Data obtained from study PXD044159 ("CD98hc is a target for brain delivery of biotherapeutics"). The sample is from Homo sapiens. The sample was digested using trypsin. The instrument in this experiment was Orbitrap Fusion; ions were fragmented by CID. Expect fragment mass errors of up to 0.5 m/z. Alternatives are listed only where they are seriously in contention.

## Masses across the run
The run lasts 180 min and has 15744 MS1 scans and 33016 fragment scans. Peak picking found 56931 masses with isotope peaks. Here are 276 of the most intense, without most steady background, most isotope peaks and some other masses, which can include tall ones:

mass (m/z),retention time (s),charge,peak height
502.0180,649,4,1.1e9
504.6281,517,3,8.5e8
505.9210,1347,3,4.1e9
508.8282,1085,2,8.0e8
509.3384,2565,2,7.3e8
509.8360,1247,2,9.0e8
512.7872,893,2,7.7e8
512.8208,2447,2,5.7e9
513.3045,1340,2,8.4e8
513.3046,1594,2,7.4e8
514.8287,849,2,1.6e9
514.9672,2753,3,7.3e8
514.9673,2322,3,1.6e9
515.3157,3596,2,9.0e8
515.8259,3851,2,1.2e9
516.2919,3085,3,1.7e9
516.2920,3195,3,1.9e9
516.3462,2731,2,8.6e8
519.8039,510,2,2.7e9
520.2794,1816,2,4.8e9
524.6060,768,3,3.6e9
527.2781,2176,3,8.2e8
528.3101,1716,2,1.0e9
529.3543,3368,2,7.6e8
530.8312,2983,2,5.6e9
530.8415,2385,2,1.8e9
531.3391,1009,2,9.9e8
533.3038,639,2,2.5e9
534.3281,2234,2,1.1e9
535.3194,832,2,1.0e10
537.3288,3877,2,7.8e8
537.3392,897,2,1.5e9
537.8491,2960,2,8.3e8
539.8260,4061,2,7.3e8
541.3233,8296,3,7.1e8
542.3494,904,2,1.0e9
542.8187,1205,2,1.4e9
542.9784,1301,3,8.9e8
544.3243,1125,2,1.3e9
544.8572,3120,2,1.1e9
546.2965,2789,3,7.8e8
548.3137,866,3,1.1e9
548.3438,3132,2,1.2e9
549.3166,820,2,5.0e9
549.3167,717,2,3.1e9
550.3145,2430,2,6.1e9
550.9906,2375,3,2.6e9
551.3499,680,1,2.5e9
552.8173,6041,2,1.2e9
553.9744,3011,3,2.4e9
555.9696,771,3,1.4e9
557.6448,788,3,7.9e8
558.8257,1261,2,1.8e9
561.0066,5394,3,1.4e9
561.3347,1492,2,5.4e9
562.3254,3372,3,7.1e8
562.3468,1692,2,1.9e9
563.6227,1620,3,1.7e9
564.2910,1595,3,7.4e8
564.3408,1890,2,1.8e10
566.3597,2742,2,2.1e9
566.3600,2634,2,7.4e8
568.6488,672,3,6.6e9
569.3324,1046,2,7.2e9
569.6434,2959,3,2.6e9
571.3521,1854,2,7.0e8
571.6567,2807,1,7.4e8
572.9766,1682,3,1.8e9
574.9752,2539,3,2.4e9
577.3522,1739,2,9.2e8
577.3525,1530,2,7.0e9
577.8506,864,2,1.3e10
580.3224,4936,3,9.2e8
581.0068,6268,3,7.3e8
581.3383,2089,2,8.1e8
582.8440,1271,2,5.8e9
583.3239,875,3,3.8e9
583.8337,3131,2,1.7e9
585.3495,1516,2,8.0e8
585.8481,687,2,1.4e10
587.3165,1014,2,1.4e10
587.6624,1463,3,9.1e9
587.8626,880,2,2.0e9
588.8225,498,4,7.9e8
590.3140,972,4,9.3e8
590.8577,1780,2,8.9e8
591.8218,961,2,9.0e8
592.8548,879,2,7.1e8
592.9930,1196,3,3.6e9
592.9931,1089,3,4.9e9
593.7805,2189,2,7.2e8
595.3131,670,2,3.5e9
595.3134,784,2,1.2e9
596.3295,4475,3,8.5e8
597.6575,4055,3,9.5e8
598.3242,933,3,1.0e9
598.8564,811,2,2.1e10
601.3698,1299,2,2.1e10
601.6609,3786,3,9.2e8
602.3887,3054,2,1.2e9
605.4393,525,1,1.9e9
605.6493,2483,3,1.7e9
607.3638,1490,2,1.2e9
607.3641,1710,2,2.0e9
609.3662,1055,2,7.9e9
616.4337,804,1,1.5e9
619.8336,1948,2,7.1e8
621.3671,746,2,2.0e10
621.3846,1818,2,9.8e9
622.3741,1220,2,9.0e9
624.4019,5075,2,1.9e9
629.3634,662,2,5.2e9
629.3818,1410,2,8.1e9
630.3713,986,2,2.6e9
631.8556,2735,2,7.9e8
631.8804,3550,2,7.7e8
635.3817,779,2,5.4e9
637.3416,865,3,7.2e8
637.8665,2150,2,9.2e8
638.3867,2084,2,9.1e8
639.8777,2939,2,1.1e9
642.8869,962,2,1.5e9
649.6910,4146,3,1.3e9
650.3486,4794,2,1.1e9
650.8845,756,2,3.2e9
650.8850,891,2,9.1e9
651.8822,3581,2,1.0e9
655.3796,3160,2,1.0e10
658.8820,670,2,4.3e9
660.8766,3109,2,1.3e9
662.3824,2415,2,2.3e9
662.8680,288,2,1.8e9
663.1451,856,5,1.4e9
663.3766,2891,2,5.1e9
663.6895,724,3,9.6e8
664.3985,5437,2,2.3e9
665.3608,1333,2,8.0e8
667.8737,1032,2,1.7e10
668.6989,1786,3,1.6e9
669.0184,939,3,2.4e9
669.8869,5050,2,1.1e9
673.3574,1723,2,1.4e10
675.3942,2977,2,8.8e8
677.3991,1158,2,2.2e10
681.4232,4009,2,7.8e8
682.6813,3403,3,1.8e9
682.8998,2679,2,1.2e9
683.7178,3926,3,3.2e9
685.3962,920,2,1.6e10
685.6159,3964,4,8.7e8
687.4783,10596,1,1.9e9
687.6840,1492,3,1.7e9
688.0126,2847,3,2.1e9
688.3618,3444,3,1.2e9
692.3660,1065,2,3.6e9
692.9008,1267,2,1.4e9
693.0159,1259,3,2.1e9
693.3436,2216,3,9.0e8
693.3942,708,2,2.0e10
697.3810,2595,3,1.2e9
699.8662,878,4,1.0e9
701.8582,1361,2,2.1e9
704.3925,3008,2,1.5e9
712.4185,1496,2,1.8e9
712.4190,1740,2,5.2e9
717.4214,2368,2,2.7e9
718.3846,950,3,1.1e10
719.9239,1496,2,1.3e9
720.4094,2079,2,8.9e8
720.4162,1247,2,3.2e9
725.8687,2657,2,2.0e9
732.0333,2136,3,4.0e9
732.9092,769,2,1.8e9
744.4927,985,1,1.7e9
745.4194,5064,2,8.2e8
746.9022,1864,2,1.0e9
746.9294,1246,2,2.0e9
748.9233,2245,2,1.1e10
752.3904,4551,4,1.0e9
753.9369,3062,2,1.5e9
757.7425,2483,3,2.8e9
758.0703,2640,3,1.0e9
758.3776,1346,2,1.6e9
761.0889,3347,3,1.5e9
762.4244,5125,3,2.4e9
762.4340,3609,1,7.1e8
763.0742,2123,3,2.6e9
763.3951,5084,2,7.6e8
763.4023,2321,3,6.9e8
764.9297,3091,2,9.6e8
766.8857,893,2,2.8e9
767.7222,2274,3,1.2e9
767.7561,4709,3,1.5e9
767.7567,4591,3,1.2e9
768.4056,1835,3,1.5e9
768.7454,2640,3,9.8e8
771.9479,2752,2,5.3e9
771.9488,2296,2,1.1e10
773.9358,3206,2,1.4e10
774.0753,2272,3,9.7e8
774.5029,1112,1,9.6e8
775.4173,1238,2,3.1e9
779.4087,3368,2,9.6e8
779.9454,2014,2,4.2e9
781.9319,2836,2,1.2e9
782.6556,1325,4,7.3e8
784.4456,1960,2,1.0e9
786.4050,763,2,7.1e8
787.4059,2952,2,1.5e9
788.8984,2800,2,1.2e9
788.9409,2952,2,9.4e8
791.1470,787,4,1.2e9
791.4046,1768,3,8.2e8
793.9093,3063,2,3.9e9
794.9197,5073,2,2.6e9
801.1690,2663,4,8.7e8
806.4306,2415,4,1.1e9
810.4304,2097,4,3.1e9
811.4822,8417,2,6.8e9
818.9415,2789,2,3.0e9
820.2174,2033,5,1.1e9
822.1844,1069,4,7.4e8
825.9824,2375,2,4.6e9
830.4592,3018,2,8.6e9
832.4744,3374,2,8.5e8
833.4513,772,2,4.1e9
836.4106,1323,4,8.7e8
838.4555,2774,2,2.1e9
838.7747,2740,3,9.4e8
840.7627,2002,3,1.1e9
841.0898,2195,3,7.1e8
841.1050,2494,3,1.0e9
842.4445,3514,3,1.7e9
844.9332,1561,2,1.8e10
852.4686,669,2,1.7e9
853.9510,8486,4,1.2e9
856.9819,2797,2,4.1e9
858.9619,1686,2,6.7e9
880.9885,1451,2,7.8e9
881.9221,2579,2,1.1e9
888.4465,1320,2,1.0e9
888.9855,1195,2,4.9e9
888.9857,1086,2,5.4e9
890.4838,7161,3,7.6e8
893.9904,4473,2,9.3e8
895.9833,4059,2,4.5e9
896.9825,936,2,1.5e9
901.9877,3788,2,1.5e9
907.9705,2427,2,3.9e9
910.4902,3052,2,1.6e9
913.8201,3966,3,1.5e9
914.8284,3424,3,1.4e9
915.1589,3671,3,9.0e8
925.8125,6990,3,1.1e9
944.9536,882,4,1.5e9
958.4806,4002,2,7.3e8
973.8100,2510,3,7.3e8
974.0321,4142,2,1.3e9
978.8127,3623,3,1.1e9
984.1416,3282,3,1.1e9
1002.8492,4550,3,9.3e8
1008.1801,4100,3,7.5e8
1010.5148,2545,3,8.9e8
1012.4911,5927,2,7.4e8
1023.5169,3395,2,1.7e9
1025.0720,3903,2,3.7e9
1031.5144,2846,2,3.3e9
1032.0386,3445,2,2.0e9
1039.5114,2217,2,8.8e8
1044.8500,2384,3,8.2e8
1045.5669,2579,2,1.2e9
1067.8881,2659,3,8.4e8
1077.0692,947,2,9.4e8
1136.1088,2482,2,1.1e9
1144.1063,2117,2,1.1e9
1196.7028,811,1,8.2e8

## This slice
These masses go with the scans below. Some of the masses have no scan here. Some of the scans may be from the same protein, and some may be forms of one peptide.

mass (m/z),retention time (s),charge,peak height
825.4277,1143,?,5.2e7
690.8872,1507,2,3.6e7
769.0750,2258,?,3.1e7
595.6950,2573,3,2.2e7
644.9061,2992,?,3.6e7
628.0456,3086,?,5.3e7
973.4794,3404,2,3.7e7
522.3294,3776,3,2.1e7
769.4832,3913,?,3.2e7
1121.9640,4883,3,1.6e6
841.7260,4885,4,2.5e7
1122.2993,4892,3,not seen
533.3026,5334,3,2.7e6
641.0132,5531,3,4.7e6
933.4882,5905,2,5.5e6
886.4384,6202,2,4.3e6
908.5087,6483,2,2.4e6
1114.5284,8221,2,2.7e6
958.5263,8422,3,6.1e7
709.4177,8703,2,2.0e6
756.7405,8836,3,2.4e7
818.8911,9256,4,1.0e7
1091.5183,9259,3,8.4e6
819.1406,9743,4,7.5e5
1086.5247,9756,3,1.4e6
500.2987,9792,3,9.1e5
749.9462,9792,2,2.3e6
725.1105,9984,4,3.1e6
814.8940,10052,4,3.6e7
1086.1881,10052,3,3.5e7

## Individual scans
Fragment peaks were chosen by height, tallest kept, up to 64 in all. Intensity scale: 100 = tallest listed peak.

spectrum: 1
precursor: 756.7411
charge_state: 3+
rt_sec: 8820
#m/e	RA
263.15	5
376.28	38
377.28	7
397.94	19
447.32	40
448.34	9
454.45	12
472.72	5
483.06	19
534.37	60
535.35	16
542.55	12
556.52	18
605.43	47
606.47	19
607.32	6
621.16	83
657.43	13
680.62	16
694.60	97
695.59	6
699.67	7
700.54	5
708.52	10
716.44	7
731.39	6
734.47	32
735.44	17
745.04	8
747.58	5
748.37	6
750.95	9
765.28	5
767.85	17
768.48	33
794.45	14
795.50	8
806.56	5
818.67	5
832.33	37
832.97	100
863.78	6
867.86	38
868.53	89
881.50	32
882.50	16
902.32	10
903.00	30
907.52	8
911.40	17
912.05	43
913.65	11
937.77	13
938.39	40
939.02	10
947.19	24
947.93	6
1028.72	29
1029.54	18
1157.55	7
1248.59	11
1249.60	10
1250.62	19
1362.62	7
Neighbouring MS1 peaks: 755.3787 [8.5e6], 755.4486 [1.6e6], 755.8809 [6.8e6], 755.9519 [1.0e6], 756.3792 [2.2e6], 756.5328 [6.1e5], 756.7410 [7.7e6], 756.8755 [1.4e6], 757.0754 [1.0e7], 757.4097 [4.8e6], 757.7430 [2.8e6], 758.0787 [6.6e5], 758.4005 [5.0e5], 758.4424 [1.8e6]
What each peak is: 376.28 = y1+ +K(+229.16); 447.32 = y2+ +A; 534.37 = y3+ +S; 605.43 = y4+ +A; 734.47 = y5+ +E; 881.50 = y6+ +F; 1028.72 = y7+ +F; 1157.55 = y8+ +E; 806.56 = y12++; 657.43 = b4+; 794.45 = b5+ +H; 397.94 = b5++; 907.52 = b6+ +L; 454.45 = b6++; 483.06 = b7++ +G; 556.52 = b8++ +F; 621.16 = b9++ +E; 694.60 = b10++ +F; 767.85 = b11++ +F; 832.33 = b12++ +E; 867.86 = b13++ +A; 911.40 = b14++ +S; 716.44 = y5-H2O+; 947.19 = b15++ or y15-H2O++; 750.95 = prec-H2O+++; 377.28 = y1+ 13C; 448.34 = y2+ 13C; 535.35 = y3+ 13C; 606.47 = y4+ 13C; 735.44 = y5+ 13C; 795.50 = b5+ 13C; 882.50 = y6+ 13C; 1029.54 = y7+ 13C
Proposed peptides:
1. (+229.16)-QLADHLGFEFFEASAK(+229.16), near certain, 99%
Source protein: Ras-related protein Rab-3A (RAB3A, P20336)

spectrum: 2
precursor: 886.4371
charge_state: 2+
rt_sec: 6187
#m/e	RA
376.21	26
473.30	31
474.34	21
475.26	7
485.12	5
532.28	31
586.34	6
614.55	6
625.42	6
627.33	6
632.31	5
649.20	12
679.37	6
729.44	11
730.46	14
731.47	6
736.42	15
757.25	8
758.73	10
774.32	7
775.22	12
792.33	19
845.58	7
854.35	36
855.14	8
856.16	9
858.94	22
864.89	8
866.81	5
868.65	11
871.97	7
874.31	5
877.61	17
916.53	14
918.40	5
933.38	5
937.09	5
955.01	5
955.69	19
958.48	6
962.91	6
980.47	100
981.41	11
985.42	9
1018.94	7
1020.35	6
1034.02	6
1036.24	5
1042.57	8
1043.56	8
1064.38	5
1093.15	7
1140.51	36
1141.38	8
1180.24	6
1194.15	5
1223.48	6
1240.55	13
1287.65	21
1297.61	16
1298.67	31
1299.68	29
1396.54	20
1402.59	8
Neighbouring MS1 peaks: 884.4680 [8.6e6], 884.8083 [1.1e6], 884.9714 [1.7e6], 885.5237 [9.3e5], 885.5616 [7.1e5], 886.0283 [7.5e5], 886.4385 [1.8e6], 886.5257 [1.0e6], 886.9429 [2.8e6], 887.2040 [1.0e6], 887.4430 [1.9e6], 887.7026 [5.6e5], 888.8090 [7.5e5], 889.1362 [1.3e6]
What each peak is: 376.21 = y1+ +K(+229.16); 475.26 = y2+ +V; 532.28 = y3+ +G; 679.37 = y4+ +F; 736.42 = y5+ +G; 980.47 = y7+ +PM(+15.99); 1140.51 = y8+ +C(+57.02); 1287.65 = y9+ +F; 1402.59 = y10+ +D; 758.73 = y11++ +N; 485.12 = b5+; 632.31 = b6+ +F; 792.33 = b7+ +C(+57.02); 1036.24 = b9+ +PM(+15.99); 1240.55 = b11+ +GF; 1297.61 = b12+ +G; 1396.54 = b13+ +V; 774.32 = b7-H2O+; 775.22 = b7-NH3+; 1223.48 = b11-NH3+; 877.61 = prec-H2O++; 981.41 = y7+ 13C; 1141.38 = y8+ 13C
Proposed peptides:
1. VGVNDFC(+57.02)PM(+15.99)GFGVK(+229.16), likely, 70%
2. VGVNDFC(+57.02)P(+15.99)MGFGVK(+229.16), long shot, 25%
Source protein: Biglycan (BGN, P21810)

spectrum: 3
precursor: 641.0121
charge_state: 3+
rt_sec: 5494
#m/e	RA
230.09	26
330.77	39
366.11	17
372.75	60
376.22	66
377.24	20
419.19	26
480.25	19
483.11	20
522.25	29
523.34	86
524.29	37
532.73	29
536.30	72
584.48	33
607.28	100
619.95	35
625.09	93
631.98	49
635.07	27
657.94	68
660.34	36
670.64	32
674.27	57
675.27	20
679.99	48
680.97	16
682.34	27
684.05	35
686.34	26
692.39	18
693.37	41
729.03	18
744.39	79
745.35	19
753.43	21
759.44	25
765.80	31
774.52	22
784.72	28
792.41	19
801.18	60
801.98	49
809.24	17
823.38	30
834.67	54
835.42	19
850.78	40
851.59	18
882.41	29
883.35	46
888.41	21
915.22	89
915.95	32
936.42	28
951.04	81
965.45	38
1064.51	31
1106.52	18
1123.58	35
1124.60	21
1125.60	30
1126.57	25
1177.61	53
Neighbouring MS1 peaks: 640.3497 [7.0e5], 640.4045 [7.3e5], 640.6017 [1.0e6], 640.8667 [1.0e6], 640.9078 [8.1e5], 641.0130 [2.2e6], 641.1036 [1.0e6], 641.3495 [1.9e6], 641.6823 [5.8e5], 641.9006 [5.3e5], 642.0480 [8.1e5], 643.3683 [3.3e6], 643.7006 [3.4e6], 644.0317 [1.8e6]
What each peak is: 376.22 = y1+ +K(+229.16); 536.30 = y2+ +C(+57.02); 607.28 = y3+ +A; 744.39 = y4+ +H; 372.75 = y4++; 674.27 = b4+; 419.19 = b5++ +Y; 965.45 = b6+ +Q; 483.11 = b6++; 1064.51 = b7+ +V; 532.73 = b7++; 1177.61 = b8+ +L; 657.94 = b9++ +H; 693.37 = b10++ +A; 635.07 = prec-H2O+++; 377.24 = y1+ 13C; 675.27 = b4+ 13C
Proposed peptides:
1. (+229.16)-DSELYQVLHAC(+57.02)K(+229.16), near certain, 99%
Source protein: Dihydropyrimidinase-related protein 5 (DPYSL5, Q9BPU6)

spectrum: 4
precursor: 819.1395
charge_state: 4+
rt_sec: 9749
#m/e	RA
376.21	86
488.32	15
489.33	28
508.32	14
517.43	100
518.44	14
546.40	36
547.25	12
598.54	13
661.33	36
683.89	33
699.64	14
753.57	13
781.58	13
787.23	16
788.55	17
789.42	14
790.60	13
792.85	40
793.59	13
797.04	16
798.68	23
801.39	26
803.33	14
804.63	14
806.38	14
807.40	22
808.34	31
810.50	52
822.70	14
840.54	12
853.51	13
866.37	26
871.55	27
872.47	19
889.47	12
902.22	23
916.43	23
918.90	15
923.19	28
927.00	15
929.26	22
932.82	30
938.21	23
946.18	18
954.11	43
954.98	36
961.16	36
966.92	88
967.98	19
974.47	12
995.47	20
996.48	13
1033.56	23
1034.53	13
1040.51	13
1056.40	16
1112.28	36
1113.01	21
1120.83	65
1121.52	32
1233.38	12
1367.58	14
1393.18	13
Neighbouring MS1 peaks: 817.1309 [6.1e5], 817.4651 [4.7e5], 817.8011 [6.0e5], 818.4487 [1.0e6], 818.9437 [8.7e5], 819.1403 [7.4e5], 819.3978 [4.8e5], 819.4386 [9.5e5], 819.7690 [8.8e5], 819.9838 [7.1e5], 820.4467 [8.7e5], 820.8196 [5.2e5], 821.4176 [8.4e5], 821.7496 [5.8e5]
What each peak is: 376.21 = y1+ +K(+229.16); 489.33 = y2+ +L; 546.40 = y3+ +G; 661.33 = y4+ +D; 808.34 = y5+ +F; 1033.56 = y8+ +PGA; 517.43 = y8++; 683.89 = y11++ +GFE; 954.11 = y16++; 1367.58 = b10+; 1056.40 = b17++; 1120.83 = b18++ +E; 1393.18 = b24++; 547.25 = y3+ 13C; 1034.53 = y8+ 13C
Proposed peptides:
1. (+229.16)-N(+0.98)MNC(+57.02)IEM(+15.99)GGNPLENSGFEPGAFDGLK(+229.16), long shot, 20%
2. (+229.16)-NMNC(+57.02)IEM(+15.99)GGN(+0.98)PLENSGFEPGAFDGLK(+229.16), long shot, 20%
3. (+229.16)-NMN(+0.98)C(+57.02)IEM(+15.99)GGNPLENSGFEPGAFDGLK(+229.16), long shot, 20%
4. (+229.16)-NM(+15.99)NC(+57.02)IEMGGN(+0.98)PLENSGFEPGAFDGLK(+229.16), long shot, 20%
Source protein: Biglycan (BGN, P21810), if the peptide is right

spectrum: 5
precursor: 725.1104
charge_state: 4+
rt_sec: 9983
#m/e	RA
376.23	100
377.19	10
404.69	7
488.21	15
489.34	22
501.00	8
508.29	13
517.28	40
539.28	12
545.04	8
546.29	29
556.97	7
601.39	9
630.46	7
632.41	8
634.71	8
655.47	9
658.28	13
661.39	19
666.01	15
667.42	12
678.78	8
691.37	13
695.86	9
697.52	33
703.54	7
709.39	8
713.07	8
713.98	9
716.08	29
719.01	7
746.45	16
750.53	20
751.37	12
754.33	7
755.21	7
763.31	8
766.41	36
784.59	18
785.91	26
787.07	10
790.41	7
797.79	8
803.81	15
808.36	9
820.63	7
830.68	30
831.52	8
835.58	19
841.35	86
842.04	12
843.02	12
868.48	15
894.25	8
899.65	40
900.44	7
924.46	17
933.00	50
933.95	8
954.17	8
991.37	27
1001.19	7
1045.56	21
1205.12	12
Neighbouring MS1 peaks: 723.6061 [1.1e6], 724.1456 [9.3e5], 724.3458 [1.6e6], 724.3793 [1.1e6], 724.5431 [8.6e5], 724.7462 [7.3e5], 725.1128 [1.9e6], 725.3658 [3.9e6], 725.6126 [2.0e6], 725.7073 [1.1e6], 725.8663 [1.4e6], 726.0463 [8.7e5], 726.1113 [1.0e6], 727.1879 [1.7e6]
What each peak is: 376.23 = y1+ +K(+229.16); 489.34 = y2+ +L; 546.29 = y3+ +G; 661.39 = y4+ +D; 808.36 = y5+ +F; 404.69 = y5++; 517.28 = y8++ +PGA; 655.47 = y10++ +FE; 784.59 = y13++ +NSG; 954.17 = y16++ +PLE; 632.41 = b3+ +(+229.16)-C(+57.02)IE; 763.31 = b4+ +M; 991.37 = b7+ +GGN; 601.39 = b9++ +PL; 766.41 = b12++ +ENS; 868.48 = b14++ +GF; 933.00 = b15++ +E; 1045.56 = b18++ +PGA; 1205.12 = b21++ +FDG; 790.41 = y5-H2O+; 713.98 = b11-H2O++; 785.91 = b13-H2O++; 377.19 = y1+ 13C
Proposed peptides:
1. (+229.16)-C(+57.02)IEMGGNPLENSGFEPGAFDGLK(+229.16), near certain, 99%
Source protein: Biglycan (BGN, P21810)

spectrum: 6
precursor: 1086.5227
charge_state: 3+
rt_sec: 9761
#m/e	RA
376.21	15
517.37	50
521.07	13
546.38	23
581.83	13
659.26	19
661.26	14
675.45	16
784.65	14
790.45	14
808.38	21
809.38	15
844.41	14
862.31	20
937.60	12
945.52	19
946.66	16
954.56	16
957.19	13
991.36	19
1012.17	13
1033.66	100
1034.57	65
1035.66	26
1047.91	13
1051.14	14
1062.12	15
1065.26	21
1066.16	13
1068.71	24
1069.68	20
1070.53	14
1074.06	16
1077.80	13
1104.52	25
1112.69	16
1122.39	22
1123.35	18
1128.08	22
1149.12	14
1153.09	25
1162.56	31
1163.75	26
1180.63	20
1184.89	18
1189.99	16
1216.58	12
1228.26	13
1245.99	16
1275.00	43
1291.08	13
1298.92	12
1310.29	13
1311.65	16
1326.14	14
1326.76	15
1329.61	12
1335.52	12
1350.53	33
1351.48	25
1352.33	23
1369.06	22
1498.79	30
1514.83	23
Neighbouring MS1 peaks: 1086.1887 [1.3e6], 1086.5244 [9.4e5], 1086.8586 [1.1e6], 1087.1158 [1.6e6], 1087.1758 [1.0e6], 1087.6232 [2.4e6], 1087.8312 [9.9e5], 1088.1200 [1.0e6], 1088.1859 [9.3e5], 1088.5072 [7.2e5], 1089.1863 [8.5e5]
What each peak is: 376.21 = y1+ +K(+229.16); 546.38 = y3+ +GL; 661.26 = y4+ +D; 808.38 = y5+ +F; 1033.66 = y8+ +PGA; 517.37 = y8++; 1162.56 = y9+ +E; 581.83 = y9++; 784.65 = y13++; 862.31 = b5+; 991.36 = b6+ +E; 1122.39 = b7+ +M; 1350.53 = b10+ +GGN; 1047.91 = b17++; 1112.69 = b18++ +E; 790.45 = y5-H2O+; 844.41 = b5-H2O+; 1180.63 = b20-H2O++; 1034.57 = y8+ 13C; 1123.35 = b7+ 13C; 1163.75 = y9+ 13C; 1351.48 = b10+ 13C
Proposed peptides:
1. (+229.16)-NMNC(+57.02)IEMGGNPLENSGFEPGAFDGLK(+229.16) selected as M+1, toss-up, 60%
2. (+229.16)-NMNC(+57.02)IEMGGNPLEN(+0.98)SGFEPGAFDGLK(+229.16), long shot, 20%
Source protein: Biglycan (BGN, P21810), if the peptide is right

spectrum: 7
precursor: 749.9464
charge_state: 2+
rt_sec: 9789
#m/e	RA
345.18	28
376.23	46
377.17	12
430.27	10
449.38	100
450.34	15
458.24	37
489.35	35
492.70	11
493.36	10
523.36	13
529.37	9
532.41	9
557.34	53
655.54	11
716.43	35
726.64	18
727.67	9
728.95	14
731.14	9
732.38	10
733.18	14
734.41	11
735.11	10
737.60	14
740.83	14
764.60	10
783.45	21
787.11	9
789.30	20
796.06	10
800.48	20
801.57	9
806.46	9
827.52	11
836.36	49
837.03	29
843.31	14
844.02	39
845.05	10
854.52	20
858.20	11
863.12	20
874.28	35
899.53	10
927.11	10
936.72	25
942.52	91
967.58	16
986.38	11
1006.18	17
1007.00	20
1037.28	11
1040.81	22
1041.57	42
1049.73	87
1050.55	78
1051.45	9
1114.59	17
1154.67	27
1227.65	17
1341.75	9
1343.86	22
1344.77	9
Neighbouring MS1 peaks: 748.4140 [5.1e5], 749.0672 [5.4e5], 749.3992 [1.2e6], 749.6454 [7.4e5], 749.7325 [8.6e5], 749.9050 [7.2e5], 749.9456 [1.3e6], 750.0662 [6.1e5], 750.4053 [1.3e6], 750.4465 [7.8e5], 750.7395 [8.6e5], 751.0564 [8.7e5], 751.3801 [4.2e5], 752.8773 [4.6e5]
What each peak is: 532.41 = y4+; 716.43 = y6+ +AL; 942.52 = y8+ +PE; 1041.57 = y9+ +V; 1154.67 = y10+ +I; 345.18 = b1+ +(+229.16)-D; 458.24 = b2+ +I; 557.34 = b3+ +V; 783.45 = b5+ +PE; 854.52 = b6+ +A; 967.58 = b7+ +L; 1114.59 = b8+ +F; 1227.65 = b9+ +L; 836.36 = b6-H2O+; 430.27 = a2+; 529.37 = a3+; 740.83 = prec-H2O++
Proposed peptides:
1. (+229.16)-DIVPEALFLPR, near certain, 99%
Source protein: Cadherin-6 (CDH6, P55285)

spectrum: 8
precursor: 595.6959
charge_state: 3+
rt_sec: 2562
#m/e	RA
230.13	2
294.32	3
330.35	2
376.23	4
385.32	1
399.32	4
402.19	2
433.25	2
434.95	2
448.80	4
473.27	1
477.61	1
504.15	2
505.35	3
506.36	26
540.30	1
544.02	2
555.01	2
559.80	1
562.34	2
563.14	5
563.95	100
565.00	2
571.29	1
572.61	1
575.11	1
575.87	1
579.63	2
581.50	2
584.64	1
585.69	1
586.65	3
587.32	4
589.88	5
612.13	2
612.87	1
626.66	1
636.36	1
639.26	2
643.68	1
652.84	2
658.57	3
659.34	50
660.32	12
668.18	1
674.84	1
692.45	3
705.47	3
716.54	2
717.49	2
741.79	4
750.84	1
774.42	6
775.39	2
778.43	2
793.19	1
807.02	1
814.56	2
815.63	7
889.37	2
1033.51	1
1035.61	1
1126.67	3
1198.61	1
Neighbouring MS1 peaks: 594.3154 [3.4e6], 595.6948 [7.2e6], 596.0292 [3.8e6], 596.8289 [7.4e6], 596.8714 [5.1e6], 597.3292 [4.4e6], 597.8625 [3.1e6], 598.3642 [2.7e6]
What each peak is: 376.23 = y1+ +K(+229.16); 505.35 = y2+ +E; 562.34 = y3+ +G; 659.34 = y4+ +P; 330.35 = y4++; 774.42 = y5+ +D; 587.32 = b1+ +(+229.16)-K(+229.16); 294.32 = b1++; 399.32 = b3++ +PL; 448.80 = b4++ +V; 506.36 = b5++ +D; 1126.67 = b6+ +D; 563.95 = b6++; 705.47 = b9++ +PGE; 589.88 = prec-H2O+++; 660.32 = y4+ 13C; 775.39 = y5+ 13C
Proposed peptides:
1. (+229.16)-K(+229.16)PLVDDPGEK(+229.16), near certain, 99%
Source protein: Vinexin (SORBS3, O60504)

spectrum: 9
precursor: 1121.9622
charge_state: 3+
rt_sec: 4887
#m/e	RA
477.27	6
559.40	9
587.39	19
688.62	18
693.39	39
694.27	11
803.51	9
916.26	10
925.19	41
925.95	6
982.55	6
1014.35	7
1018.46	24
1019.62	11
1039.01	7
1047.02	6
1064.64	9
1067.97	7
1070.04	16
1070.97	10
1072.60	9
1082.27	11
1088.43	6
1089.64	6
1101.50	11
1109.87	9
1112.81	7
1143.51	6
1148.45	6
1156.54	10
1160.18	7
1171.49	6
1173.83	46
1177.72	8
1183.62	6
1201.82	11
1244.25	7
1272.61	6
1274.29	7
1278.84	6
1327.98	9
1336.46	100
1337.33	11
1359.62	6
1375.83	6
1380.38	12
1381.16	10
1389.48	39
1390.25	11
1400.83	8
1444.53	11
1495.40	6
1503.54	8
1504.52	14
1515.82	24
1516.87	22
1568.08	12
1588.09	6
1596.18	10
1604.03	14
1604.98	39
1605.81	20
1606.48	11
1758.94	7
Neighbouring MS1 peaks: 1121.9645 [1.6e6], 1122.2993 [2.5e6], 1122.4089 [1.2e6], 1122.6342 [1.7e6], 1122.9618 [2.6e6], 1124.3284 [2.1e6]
What each peak is: 477.27 = y2+ +TK(+229.16); 693.39 = y4+ +SE; 1018.46 = y7+ +PID; 1375.83 = y8+ +K(+229.16); 688.62 = y8++; 803.51 = y10++ +TE; 925.19 = y12++ +NE; 982.55 = y13++ +D; 1047.02 = y14++ +Q; 1082.27 = y15++ +A; 1389.48 = y20++; 587.39 = b1+ +(+229.16)-K(+229.16); 1201.82 = b6+; 1272.61 = b7+ +A; 1400.83 = b8+ +Q; 1515.82 = b9+ +D; 1758.94 = b11+ +NE; 1173.83 = b14++ +TEK(+229.16); 1278.84 = b16++ +PI; 1336.46 = b17++ +D; 1444.53 = b19++ +SE; 1183.62 = b6-H2O+; 559.40 = a1+; 694.27 = y4+ 13C; 1019.62 = y7+ 13C; 1516.87 = b9+ 13C
Proposed peptides:
1. (+229.16)-K(+229.16)PYQLIAQDNETEK(+229.16)PIDSETK(+229.16), near certain, 99%
Source protein: Excitatory amino acid transporter 1 (SLC1A3, P43003)

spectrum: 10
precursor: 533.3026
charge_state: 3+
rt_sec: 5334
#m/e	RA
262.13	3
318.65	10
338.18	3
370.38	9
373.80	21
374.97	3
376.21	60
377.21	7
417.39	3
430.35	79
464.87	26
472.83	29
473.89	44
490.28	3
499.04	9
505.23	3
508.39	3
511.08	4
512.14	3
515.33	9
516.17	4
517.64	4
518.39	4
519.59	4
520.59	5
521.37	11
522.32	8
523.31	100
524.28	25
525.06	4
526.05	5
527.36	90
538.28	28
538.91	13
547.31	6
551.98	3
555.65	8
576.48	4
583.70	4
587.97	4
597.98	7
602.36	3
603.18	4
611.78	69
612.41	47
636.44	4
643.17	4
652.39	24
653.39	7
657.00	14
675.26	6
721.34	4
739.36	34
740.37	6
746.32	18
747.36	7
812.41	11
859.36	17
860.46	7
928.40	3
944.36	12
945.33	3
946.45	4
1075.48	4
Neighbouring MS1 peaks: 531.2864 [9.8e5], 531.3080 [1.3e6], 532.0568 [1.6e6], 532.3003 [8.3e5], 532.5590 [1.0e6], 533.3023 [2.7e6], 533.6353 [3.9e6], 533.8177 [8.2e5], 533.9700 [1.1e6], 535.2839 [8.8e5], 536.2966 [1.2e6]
What each peak is: 376.21 = y1+ +K(+229.16); 523.31 = y2+ +F; 262.13 = y2++; 652.39 = y3+ +E; 739.36 = y4+ +S; 370.38 = y4++; 547.31 = b5+; 675.26 = b6+ +Q; 338.18 = b6++; 746.32 = b7+ +A; 373.80 = b7++; 859.36 = b8+ +L; 430.35 = b8++; 946.45 = b9+ +S; 473.89 = b9++; 1075.48 = b10+ +E; 538.28 = b10++; 611.78 = b11++ +F; 721.34 = y4-H2O+; 464.87 = b9-H2O++; 527.36 = prec-H2O+++; 377.21 = y1+ 13C; 524.28 = y2+ 13C; 653.39 = y3+ 13C; 740.37 = y4+ 13C; 747.36 = b7+ 13C; 860.46 = b8+ 13C
Proposed peptides:
1. HVNPVQALSEFK(+229.16), near certain, 99%
Source protein: Catenin alpha-1 (CTNNA1, P35221)

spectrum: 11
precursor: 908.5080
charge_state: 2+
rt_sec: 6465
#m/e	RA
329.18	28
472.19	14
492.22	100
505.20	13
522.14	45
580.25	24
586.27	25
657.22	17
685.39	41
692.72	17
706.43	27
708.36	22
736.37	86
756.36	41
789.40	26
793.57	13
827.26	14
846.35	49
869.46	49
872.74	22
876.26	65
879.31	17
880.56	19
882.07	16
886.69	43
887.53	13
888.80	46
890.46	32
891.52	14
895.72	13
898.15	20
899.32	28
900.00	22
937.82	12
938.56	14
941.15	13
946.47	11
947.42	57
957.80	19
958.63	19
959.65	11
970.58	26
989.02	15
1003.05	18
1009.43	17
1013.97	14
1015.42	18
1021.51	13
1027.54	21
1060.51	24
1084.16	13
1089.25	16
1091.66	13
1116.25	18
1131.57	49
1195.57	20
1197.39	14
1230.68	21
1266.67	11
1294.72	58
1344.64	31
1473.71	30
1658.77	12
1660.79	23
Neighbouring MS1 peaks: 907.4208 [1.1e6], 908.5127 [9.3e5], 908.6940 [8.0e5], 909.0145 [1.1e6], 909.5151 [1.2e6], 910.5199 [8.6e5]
What each peak is: 522.14 = y4+; 789.40 = y7+ +PAV; 846.35 = y8+ +G; 947.42 = y9+ +T; 1060.51 = y10+ +I; 1131.57 = y11+ +A; 1230.68 = y12+ +V; 1344.64 = y13+ +N; 1473.71 = y14+ +E; 472.19 = b2+ +(+229.16)-LE; 586.27 = b3+ +N; 685.39 = b4+ +V; 756.36 = b5+ +A; 869.46 = b6+ +I; 970.58 = b7+ +T; 1027.54 = b8+ +G; 1195.57 = b10+ +PA; 1294.72 = b11+ +V; 505.20 = y4-NH3+; 1009.43 = b8-H2O+; 1266.67 = a11+; 899.32 = prec-H2O++
Proposed peptides:
1. (+229.16)-LENVAITGPAVPYSR, near certain, 99%
Source protein: Isoform 4 of E3 ubiquitin-protein ligase NEDD4 (NEDD4, P46934-4) (or a close relative)

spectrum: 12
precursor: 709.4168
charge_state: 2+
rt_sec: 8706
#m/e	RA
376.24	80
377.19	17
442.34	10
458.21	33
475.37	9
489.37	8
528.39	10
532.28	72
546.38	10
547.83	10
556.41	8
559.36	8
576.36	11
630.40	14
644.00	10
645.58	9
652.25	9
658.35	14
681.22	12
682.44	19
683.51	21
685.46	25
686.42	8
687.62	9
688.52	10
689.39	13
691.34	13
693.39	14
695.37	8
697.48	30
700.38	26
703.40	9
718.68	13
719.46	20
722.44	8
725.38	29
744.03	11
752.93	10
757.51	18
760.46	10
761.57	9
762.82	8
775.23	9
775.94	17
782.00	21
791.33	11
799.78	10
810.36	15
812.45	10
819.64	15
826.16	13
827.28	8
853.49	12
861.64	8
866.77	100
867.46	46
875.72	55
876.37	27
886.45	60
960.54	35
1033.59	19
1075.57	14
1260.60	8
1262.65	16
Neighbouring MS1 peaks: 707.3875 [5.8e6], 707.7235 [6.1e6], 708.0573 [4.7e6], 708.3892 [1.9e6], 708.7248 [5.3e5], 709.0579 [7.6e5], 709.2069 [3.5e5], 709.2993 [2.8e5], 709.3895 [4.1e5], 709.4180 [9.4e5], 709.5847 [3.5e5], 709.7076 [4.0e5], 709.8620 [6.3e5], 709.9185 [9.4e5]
What each peak is: 532.28 = y4+; 760.46 = y6+ +VE; 960.54 = y8+ +TV; 1075.57 = y9+ +D; 458.21 = b2+ +(+229.16)-LD; 559.36 = b3+ +T; 658.35 = b4+ +V; 757.51 = b5+ +V; 886.45 = b6+ +E; 1033.59 = b7+ +F; 630.40 = a4+; 700.38 = prec-H2O++
Proposed peptides:
1. (+229.16)-LDTVVEFPIR, near certain, 99%
Source protein: Ubiquitin carboxyl-terminal hydrolase 4 (USP4, Q13107)

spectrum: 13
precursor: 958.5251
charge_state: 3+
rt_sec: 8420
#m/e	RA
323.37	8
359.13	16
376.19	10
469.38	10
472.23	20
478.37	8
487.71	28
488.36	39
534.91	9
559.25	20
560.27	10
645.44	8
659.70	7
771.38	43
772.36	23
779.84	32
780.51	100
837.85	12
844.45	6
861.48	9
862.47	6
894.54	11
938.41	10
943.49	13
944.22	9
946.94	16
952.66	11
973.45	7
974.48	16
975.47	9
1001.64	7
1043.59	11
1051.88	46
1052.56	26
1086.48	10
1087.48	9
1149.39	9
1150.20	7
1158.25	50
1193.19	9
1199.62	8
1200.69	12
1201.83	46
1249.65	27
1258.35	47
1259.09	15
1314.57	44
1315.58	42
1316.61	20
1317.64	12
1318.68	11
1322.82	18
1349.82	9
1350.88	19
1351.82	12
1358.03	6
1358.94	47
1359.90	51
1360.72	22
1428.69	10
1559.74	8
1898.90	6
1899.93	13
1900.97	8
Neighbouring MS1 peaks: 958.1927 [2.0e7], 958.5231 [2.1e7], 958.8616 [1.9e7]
What each peak is: 376.19 = y1+ +K(+229.16); 645.44 = y3+ +LR; 323.37 = y3++; 861.48 = y5+ +SE; 974.48 = y6+ +I; 1318.68 = y9+ +NN(+0.98)D; 659.70 = y9++; 1559.74 = y11+ +LQ; 780.51 = y11++; 837.85 = y12++ +D; 894.54 = y13++ +L; 1001.64 = y15++ +TL; 1051.88 = y16++ +T; 1158.25 = y18++ +PD; 1201.83 = y19++ +S; 1258.35 = y20++ +I; 359.13 = b1+ +(+229.16)-E; 472.23 = b2+ +I; 559.25 = b3+ +S; 771.38 = b5+ +PD; 973.45 = b7+ +TT; 1086.48 = b8+ +L; 1199.62 = b9+ +L; 1314.57 = b10+ +D; 1899.93 = b15+; 1428.69 = y10-H2O+; 487.71 = y6++ or b7++; 952.66 = prec-H2O+++; 560.27 = b3+ 13C; 772.36 = b5+ 13C; 862.47 = y5+ 13C; 975.47 = y6+ 13C; 1315.58 = b10+ 13C
Proposed peptides:
1. (+229.16)-EISPDTTLLDLQNN(+0.98)DISELRK(+229.16), toss-up, 45%
2. (+229.16)-EISPDTTLLDLQN(+0.98)NDISELRK(+229.16), long shot, 30%
3. (+229.16)-EISPDTTLLDLQ(+0.98)NNDISELRK(+229.16), long shot, 20%
Source protein: Biglycan (BGN, P21810)

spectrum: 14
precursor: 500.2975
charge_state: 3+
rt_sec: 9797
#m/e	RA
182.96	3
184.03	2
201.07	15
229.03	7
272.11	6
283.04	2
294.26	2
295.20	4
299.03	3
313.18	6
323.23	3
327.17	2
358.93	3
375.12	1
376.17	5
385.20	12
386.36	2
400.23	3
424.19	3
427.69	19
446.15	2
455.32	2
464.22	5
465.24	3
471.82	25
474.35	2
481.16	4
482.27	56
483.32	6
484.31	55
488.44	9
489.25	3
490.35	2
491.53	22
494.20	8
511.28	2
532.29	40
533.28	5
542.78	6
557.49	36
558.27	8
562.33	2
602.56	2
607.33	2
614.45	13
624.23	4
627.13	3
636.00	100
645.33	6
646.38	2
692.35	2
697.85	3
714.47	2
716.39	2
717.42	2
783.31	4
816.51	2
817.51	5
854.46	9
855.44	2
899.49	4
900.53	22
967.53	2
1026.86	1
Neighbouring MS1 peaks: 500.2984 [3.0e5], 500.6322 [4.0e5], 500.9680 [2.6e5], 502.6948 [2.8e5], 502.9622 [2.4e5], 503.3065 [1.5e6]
Same neutral mass as scan 7, at another charge and at about the same time. Shared peaks include that scan's b5+, b6+, b7+, y4+ and y6+.
What each peak is: 272.11 = y2+ +PR; 385.20 = y3+ +L; 532.29 = y4+ +F; 645.33 = y5+ +L; 323.23 = y5++; 716.39 = y6+ +A; 358.93 = y6++; 471.82 = y8++ +PE; 783.31 = b5+; 854.46 = b6+ +A; 427.69 = b6++; 967.53 = b7+ +L; 484.31 = b7++; 614.45 = b9++ +FL; 557.49 = b8++ or b3+; 386.36 = y3+ 13C; 533.28 = y4+ 13C; 646.38 = y5+ 13C; 855.44 = b6+ 13C
Proposed peptides:
1. (+229.16)-DIVPEALFLPR, near certain, 99%
Source protein: Cadherin-6 (CDH6, P55285)

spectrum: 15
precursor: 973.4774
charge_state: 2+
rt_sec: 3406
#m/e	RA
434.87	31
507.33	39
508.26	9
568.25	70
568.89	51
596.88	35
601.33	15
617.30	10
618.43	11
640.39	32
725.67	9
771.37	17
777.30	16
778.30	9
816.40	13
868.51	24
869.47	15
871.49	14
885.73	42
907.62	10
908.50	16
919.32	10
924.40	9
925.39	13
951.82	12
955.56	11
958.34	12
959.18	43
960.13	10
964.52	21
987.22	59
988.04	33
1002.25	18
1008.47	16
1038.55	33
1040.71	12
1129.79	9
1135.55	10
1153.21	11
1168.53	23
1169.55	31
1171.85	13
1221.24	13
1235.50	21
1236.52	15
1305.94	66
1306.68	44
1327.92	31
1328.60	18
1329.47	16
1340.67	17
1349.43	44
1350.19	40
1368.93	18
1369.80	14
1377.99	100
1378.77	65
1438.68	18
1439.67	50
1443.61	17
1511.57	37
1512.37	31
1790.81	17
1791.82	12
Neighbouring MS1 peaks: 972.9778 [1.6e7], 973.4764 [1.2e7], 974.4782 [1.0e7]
What each peak is: 507.33 = y2+ +MK(+229.16); 925.39 = y6+; 1169.55 = y8+ +PF; 1443.61 = y10+ +NC(+57.02); 617.30 = b4+; 777.30 = b5+ +C(+57.02); 1439.67 = b11+; 908.50 = y6-NH3+; 1306.68 = b10-H2O+; 964.52 = prec-H2O++; 508.26 = y2+ 13C; 778.30 = b5+ 13C
Proposed peptides:
1. (+229.16)-SSVNC(+57.02)PFSSQ(+0.98)DMK(+229.16), toss-up, 40%
2. (+229.16)-SSVN(+0.98)C(+57.02)PFSSQDMK(+229.16), long shot, 15%
Source protein: ATP-dependent RNA helicase A (DHX9, Q08211), if the peptide is right

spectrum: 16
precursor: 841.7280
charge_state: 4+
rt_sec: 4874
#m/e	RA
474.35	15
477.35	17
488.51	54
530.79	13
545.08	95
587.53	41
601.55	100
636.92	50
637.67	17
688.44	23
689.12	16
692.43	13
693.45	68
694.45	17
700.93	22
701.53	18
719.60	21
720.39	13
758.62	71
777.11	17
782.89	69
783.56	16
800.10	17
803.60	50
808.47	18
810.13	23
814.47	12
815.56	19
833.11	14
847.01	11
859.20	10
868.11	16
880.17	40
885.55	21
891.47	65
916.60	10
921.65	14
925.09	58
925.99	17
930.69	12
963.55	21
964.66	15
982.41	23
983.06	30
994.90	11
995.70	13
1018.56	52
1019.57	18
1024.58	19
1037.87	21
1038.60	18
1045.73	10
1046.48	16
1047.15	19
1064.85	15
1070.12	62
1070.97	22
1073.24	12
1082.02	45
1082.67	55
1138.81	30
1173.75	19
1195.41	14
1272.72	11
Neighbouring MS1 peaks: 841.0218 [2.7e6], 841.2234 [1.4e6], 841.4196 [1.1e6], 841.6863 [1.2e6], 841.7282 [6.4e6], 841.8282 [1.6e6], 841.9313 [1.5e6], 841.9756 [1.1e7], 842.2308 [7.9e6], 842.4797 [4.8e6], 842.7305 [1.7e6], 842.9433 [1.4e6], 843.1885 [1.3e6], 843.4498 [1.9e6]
Same neutral mass as scan 9, in a different charge state and at about the same time. Recurring here: scan 9's b7+, y2+, y4+, y7+, y10++, y12++, y13++ and y15++.
What each peak is: 477.35 = y2+ +TK(+229.16); 693.45 = y4+ +SE; 808.47 = y5+ +D; 1018.56 = y7+ +PI; 803.60 = y10++ +TEK(+229.16); 868.11 = y11++ +E; 925.09 = y12++ +N; 982.41 = y13++ +D; 1046.48 = y14++ +Q; 1082.02 = y15++ +A; 1138.81 = y16++ +I; 1195.41 = y17++ +L; 587.53 = b1+ +(+229.16)-K(+229.16); 488.51 = b4++ +PYQ; 545.08 = b5++ +L; 601.55 = b6++ +I; 1272.72 = b7+ +A; 636.92 = b7++; 700.93 = b8++ +Q; 758.62 = b9++ +D; 880.17 = b11++ +NE; 930.69 = b12++ +T; 782.89 = b14+++ +EK(+229.16); 891.47 = b17+++ +PID; 815.56 = b10++ or b15+++; 921.65 = y6+ or b12-H2O++; 1173.75 = b14++ or a6+; 694.45 = y4+ 13C; 1019.57 = y7+ 13C
Proposed peptides:
1. (+229.16)-K(+229.16)PYQLIAQDNETEK(+229.16)PIDSETK(+229.16), near certain, 99%
Source protein: Excitatory amino acid transporter 1 (SLC1A3, P43003)

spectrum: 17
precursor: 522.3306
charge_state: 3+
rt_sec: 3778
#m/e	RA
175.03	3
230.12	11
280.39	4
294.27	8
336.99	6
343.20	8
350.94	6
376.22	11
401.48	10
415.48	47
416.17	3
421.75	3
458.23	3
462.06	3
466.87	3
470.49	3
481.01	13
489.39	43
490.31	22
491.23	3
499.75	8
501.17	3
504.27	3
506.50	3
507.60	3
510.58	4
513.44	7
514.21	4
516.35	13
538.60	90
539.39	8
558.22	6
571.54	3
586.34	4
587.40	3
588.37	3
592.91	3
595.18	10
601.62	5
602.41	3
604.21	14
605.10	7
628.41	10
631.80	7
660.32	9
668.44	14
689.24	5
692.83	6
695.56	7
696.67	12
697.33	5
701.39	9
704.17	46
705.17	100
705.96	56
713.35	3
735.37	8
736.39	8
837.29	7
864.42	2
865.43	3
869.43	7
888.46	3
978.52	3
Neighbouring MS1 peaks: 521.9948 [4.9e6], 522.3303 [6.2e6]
What each peak is: 376.22 = y1+ +K(+229.16); 604.21 = y3+ +DL; 735.37 = y4+ +M; 864.42 = y5+ +E; 415.48 = b3++ +(+229.16)-K(+229.16)LE; 481.01 = b4++ +M; 538.60 = b5++ +D; 595.18 = b6++ +L; 489.39 = y2+ or y6++; 516.35 = prec-H2O+++; 605.10 = y3+ 13C
Proposed peptides:
1. (+229.16)-K(+229.16)LEMDLK(+229.16) selected as M+1, very likely, 85%
Source protein: Myosin-9 (MYH9, P35579)

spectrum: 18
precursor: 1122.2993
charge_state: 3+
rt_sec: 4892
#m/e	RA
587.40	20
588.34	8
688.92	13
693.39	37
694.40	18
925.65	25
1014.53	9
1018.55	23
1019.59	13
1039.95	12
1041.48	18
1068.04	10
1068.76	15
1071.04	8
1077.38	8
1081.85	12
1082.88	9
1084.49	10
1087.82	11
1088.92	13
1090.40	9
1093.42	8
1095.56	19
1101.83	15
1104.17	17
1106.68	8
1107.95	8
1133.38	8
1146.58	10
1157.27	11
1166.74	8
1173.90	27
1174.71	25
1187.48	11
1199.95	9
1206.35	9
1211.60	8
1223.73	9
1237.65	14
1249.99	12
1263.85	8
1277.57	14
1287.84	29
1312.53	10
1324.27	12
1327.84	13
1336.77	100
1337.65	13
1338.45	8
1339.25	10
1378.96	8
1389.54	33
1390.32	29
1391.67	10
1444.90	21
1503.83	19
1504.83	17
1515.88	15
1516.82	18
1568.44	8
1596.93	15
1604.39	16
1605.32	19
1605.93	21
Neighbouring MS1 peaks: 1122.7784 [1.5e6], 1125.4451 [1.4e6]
What each peak is: 693.39 = y4+; 1018.55 = y7+ +PID; 1504.83 = y9+ +EK(+229.16); 1605.93 = y10+ +T; 1389.54 = y20++; 587.40 = b1+ +(+229.16)-K(+229.16); 1515.88 = b9+; 1173.90 = b14++; 694.40 = y4+ 13C; 1019.59 = y7+ 13C
Proposed peptides:
1. (+229.16)-K(+229.16)PYQLIAQDNETEK(+229.16)PIDSETK(+229.16) selected as M+1, long shot, 25%
2. (+229.16)-K(+229.16)PYQLIAQDN(+0.98)ETEK(+229.16)PIDSETK(+229.16), long shot, 25%
3. (+229.16)-K(+229.16)PYQLIAQ(+0.98)DNETEK(+229.16)PIDSETK(+229.16), long shot, 5%
4. (+229.16)-K(+229.16)PYQ(+0.98)LIAQDNETEK(+229.16)PIDSETK(+229.16), long shot, 5%
Source protein: Excitatory amino acid transporter 1 (SLC1A3, P43003), if the peptide is right

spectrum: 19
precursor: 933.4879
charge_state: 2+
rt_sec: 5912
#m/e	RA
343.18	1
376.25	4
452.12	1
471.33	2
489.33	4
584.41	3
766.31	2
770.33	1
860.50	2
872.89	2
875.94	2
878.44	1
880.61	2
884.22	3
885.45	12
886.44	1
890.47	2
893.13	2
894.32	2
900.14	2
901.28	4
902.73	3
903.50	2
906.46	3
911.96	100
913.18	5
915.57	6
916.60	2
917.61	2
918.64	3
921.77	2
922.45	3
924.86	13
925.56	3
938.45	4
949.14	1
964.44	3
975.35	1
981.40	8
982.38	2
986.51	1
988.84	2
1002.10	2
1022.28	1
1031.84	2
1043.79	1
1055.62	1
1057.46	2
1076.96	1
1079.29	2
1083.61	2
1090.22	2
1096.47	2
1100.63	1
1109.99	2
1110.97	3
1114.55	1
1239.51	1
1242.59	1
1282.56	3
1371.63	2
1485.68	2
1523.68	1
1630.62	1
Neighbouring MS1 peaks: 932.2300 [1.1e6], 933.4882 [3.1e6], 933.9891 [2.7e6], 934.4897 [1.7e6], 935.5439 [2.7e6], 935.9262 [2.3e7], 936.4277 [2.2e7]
What each peak is: 981.40 = y8+; 1282.56 = y10+ +WD; 584.41 = b3+ +(+229.16)-LQI; 885.45 = b5+ +WD; 986.51 = b6+ +T; 1057.46 = b7+ +A; 1114.55 = b8+ +G; 1242.59 = b9+ +Q; 1371.63 = b10+ +E; 964.44 = y8-NH3+; 886.44 = b5+ 13C; 982.38 = y8+ 13C
Proposed peptides:
1. (+229.16)-LQIWDTAGQER(+0.98)YR, likely, 70%
2. (+229.16)-LQIWDTAGQ(+0.98)ERYR, long shot, 10%
Source protein: Ras-related protein Rab-3A (RAB3A, P20336) (or a close relative), if the peptide is right

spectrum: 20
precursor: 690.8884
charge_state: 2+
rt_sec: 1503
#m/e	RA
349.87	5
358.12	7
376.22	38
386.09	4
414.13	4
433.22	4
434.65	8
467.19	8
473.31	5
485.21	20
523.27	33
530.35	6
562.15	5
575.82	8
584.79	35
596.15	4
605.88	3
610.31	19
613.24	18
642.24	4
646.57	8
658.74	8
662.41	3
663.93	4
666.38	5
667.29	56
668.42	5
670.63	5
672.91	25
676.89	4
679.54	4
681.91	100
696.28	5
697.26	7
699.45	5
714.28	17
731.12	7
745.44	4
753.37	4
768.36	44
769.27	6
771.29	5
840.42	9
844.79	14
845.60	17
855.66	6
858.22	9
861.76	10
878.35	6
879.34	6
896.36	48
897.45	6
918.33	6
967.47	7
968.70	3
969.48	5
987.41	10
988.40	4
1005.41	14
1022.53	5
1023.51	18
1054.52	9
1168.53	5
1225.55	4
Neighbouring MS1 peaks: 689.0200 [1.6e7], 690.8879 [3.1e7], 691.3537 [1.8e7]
What each peak is: 376.22 = y1+ +K(+229.16); 523.27 = y2+ +F; 610.31 = y3+ +S; 667.29 = y4+ +G; 768.36 = y5+ +T; 896.36 = y6+ +Q; 967.47 = y7+ +A; 1054.52 = y8+ +S; 1168.53 = y9+ +N; 584.79 = y9++; 414.13 = b4+; 485.21 = b5+ +A; 613.24 = b6+ +Q; 714.28 = b7+ +T; 771.29 = b8+ +G; 858.22 = b9+ +S; 1005.41 = b10+ +F; 358.12 = y1-H2O+; 878.35 = y6-H2O+; 575.82 = y9-H2O++; 467.19 = b5-H2O+; 596.15 = b6-NH3+; 696.28 = b7-H2O+; 697.26 = b7-NH3+; 753.37 = b8-H2O+; 840.42 = b9-H2O+; 987.41 = b10-H2O+; 386.09 = a4+; 681.91 = prec-H2O++; 668.42 = y4+ 13C; 769.27 = y5+ 13C; 897.45 = y6+ 13C
Proposed peptides:
1. IVNSAQTGSFK(+229.16), near certain, 99%
Source protein: ATP synthase F(0) complex subunit g, mitochondrial (ATP5MG, O75964)

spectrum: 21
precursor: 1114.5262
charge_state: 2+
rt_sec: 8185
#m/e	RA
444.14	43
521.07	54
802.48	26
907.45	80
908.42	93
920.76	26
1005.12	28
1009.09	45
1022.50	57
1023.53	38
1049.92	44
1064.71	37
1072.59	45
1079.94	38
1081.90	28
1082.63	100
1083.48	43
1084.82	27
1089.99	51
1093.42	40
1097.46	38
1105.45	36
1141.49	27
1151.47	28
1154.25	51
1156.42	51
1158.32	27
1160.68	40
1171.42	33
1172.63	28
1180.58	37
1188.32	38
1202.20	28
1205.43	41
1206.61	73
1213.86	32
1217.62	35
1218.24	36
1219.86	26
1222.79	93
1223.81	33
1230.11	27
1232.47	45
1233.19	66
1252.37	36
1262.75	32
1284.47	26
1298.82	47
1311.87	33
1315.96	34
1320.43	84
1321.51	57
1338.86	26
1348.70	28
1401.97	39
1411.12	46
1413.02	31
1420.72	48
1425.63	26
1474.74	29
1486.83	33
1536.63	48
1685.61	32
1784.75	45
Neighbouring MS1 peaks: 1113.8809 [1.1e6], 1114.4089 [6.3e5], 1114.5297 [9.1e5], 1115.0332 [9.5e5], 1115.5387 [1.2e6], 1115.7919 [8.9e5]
What each peak is: 907.45 = y8+; 1022.50 = y9+ +D; 1425.63 = y12+ +QC(+57.02)D; 444.14 = b2+ +(+229.16)-VD; 802.48 = b5+ +VMQ; 1205.43 = b8+ +QC(+57.02)D; 1320.43 = b9+ +D; 1023.53 = y9+ 13C; 1321.51 = b9+ 13C
Proposed peptides:
1. (+229.16)-VDVMQQC(+57.02)DDGWFVGVSR selected as M+1, long shot, 25%
Source protein: Vinexin (SORBS3, O60504), if the peptide is right

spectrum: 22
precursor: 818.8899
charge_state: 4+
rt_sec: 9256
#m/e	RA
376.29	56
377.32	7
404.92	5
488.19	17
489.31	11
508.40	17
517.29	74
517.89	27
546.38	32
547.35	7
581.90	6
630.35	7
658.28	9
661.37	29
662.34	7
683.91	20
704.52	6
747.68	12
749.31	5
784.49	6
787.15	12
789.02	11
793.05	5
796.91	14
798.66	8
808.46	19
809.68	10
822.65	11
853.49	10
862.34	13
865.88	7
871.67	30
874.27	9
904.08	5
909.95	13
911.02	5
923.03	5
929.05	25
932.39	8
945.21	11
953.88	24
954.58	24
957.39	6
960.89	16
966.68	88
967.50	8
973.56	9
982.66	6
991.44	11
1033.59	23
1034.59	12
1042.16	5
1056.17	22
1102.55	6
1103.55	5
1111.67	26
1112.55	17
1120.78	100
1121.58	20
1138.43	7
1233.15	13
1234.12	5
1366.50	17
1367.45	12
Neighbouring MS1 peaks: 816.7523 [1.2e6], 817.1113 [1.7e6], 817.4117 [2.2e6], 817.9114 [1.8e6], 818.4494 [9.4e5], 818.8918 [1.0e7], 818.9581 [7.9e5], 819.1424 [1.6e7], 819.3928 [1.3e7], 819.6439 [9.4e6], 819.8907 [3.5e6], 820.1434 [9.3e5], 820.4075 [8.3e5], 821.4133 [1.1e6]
Compared with scan 5, this peptide measures about 375.12 Da heavier. Shared peaks include that scan's y1+, y2+, y3+, y4+, y5+, y5++, y8++ and y13++. Moved by the same mass, divided by the ion's charge: that scan's b4+ to 1138.43 (b7+ here), b7+ to 1366.50 (b10+ here), b9++ to 789.02 (b12++ here), b14++ to 1056.17 (b17++ here), b15++ to 1120.78 (b18++ here).
What each peak is: 376.29 = y1+ +K(+229.16); 489.31 = y2+ +L; 546.38 = y3+ +G; 661.37 = y4+ +D; 808.46 = y5+ +F; 404.92 = y5++; 1033.59 = y8+ +PGA; 517.29 = y8++; 581.90 = y9++ +E; 784.49 = y13++; 749.31 = b4+; 862.34 = b5+ +I; 991.44 = b6+ +E; 1138.43 = b7+ +M(+15.99); 1366.50 = b10+ +GGN; 789.02 = b12++ +PL; 853.49 = b13++ +E; 982.66 = b16++ +NSG; 1056.17 = b17++ +F; 1120.78 = b18++ +E; 1233.15 = b21++ +PGA; 1111.67 = b18-H2O++; 683.91 = y11++ or b10++; 953.88 = b15++ or y16++; 973.56 = b16-H2O++ or b6-H2O+; 377.32 = y1+ 13C; 547.35 = y3+ 13C; 662.34 = y4+ 13C; 1034.59 = y8+ 13C; 1367.45 = b10+ 13C
Proposed peptides:
1. (+229.16)-NMNC(+57.02)IEM(+15.99)GGNPLENSGFEPGAFDGLK(+229.16), near certain, 98%
Source protein: Biglycan (BGN, P21810)

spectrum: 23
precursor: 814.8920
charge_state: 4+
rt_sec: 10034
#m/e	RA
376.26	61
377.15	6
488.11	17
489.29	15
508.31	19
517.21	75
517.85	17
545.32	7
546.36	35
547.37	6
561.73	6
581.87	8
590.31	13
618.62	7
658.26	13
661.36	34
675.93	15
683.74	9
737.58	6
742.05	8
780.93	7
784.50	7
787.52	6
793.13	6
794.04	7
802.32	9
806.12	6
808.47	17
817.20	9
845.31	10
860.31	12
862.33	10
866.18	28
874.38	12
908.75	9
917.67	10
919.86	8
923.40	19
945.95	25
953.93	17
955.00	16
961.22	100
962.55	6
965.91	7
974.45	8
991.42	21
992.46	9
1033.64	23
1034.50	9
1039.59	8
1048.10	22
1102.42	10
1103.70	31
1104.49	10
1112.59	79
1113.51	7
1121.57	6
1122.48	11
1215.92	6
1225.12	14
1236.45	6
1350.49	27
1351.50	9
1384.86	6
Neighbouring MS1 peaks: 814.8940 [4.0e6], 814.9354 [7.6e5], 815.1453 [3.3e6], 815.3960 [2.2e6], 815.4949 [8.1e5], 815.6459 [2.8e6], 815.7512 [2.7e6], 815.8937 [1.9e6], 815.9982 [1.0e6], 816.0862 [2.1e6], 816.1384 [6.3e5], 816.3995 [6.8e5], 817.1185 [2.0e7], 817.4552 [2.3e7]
Compared with scan 22, this peptide measures about 15.99 Da lighter. Recurring here: scan 22's y2+, y3+, y4+, y5+, y8+, y8++, y9++ and y13++. Moved by the same mass, divided by the ion's charge: scan 22's b7+ to 1122.48, b10+ to 1350.49, b17++ to 1048.10, b18++ to 1112.59, b21++ to 1225.12.
What each peak is: 376.26 = y1+ +K(+229.16); 489.29 = y2+ +L; 546.36 = y3+ +G; 661.36 = y4+ +D; 808.47 = y5+ +F; 1033.64 = y8+ +PGA; 517.21 = y8++; 581.87 = y9++ +E; 683.74 = y11++ +GF; 784.50 = y13++ +NS; 953.93 = y16++ +PLE; 1039.59 = y18++ +GN; 862.33 = b5+; 991.42 = b6+ +E; 1122.48 = b7+ +M; 561.73 = b7++; 590.31 = b8++ +G; 1236.45 = b9+ +G; 1350.49 = b10+ +N; 675.93 = b10++; 945.95 = b15++; 1048.10 = b17++ +GF; 1112.59 = b18++ +E; 1225.12 = b21++ +PGA; 1384.86 = b24++ +FDG; 1103.70 = b18-H2O++; 1215.92 = b21-H2O++; 845.31 = b13++ or b5-NH3+; 377.15 = y1+ 13C; 547.37 = y3+ 13C; 992.46 = b6+ 13C; 1034.50 = y8+ 13C; 1351.50 = b10+ 13C
Proposed peptides:
1. (+229.16)-NMNC(+57.02)IEMGGNPLENSGFEPGAFDGLK(+229.16), near certain, 99%
Source protein: Biglycan (BGN, P21810)

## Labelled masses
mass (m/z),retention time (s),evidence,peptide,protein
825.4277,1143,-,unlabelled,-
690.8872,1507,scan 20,IVNSAQTGSFK(+229.16),ATP5MG
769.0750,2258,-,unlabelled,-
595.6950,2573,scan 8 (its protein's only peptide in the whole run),(+229.16)-K(+229.16)PLVDDPGEK(+229.16),SORBS3 (rests on one peptide)
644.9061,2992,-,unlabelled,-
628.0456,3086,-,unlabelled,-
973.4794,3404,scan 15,(+229.16)-SSVNC(+57.02)PFSSQ(+0.98)DMK(+229.16) (only a guess),"DHX9, if the peptide is right"
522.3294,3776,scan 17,(+229.16)-K(+229.16)LEMDLK(+229.16) selected as M+1,MYH9
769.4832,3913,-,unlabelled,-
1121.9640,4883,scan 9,(+229.16)-K(+229.16)PYQLIAQDNETEK(+229.16)PIDSETK(+229.16),SLC1A3
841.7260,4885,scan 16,(+229.16)-K(+229.16)PYQLIAQDNETEK(+229.16)PIDSETK(+229.16),SLC1A3
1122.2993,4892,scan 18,(+229.16)-K(+229.16)PYQLIAQDNETEK(+229.16)PIDSETK(+229.16) selected as M+1 (only a guess),"SLC1A3, if the peptide is right"
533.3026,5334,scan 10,HVNPVQALSEFK(+229.16),CTNNA1
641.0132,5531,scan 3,(+229.16)-DSELYQVLHAC(+57.02)K(+229.16),DPYSL5
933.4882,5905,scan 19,(+229.16)-LQIWDTAGQER(+0.98)YR (uncertain),"RAB3A (or a close relative), if the peptide is right"
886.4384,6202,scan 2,VGVNDFC(+57.02)PM(+15.99)GFGVK(+229.16) (site uncertain),BGN
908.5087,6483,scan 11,(+229.16)-LENVAITGPAVPYSR,NEDD4 (or a close relative)
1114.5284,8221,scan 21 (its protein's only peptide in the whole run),(+229.16)-VDVMQQC(+57.02)DDGWFVGVSR selected as M+1 (only a guess),"SORBS3, if the peptide is right (rests on one peptide)"
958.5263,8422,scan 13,(+229.16)-EISPDTTLLDLQNN(+0.98)DISELRK(+229.16) (site uncertain),BGN
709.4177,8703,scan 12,(+229.16)-LDTVVEFPIR,USP4
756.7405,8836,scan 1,(+229.16)-QLADHLGFEFFEASAK(+229.16),RAB3A
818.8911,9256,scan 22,(+229.16)-NMNC(+57.02)IEM(+15.99)GGNPLENSGFEPGAFDGLK(+229.16),BGN
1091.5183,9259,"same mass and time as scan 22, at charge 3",(+229.16)-NMNC(+57.02)IEM(+15.99)GGNPLENSGFEPGAFDGLK(+229.16),BGN
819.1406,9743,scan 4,(+229.16)-N(+0.98)MNC(+57.02)IEM(+15.99)GGNPLENSGFEPGAFDGLK(+229.16) (only a guess),"BGN, if the peptide is right"
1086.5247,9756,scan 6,(+229.16)-NMNC(+57.02)IEMGGNPLENSGFEPGAFDGLK(+229.16) selected as M+1 (uncertain),"BGN, if the peptide is right"
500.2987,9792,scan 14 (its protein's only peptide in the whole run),(+229.16)-DIVPEALFLPR,CDH6 (rests on one peptide)
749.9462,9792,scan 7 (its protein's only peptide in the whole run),(+229.16)-DIVPEALFLPR,CDH6 (rests on one peptide)
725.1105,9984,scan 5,(+229.16)-C(+57.02)IEMGGNPLENSGFEPGAFDGLK(+229.16),BGN
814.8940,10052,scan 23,(+229.16)-NMNC(+57.02)IEMGGNPLENSGFEPGAFDGLK(+229.16),BGN
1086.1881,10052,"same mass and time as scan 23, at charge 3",(+229.16)-NMNC(+57.02)IEMGGNPLENSGFEPGAFDGLK(+229.16),BGN

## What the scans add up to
- Scans 2, 5, 13, 22 and 23: 4 peptides of Biglycan (BGN, P21810). These scans cover residues 87-107, 184-209 and 315-328 of its 368 residues. Scans 4 and 6 may belong here too.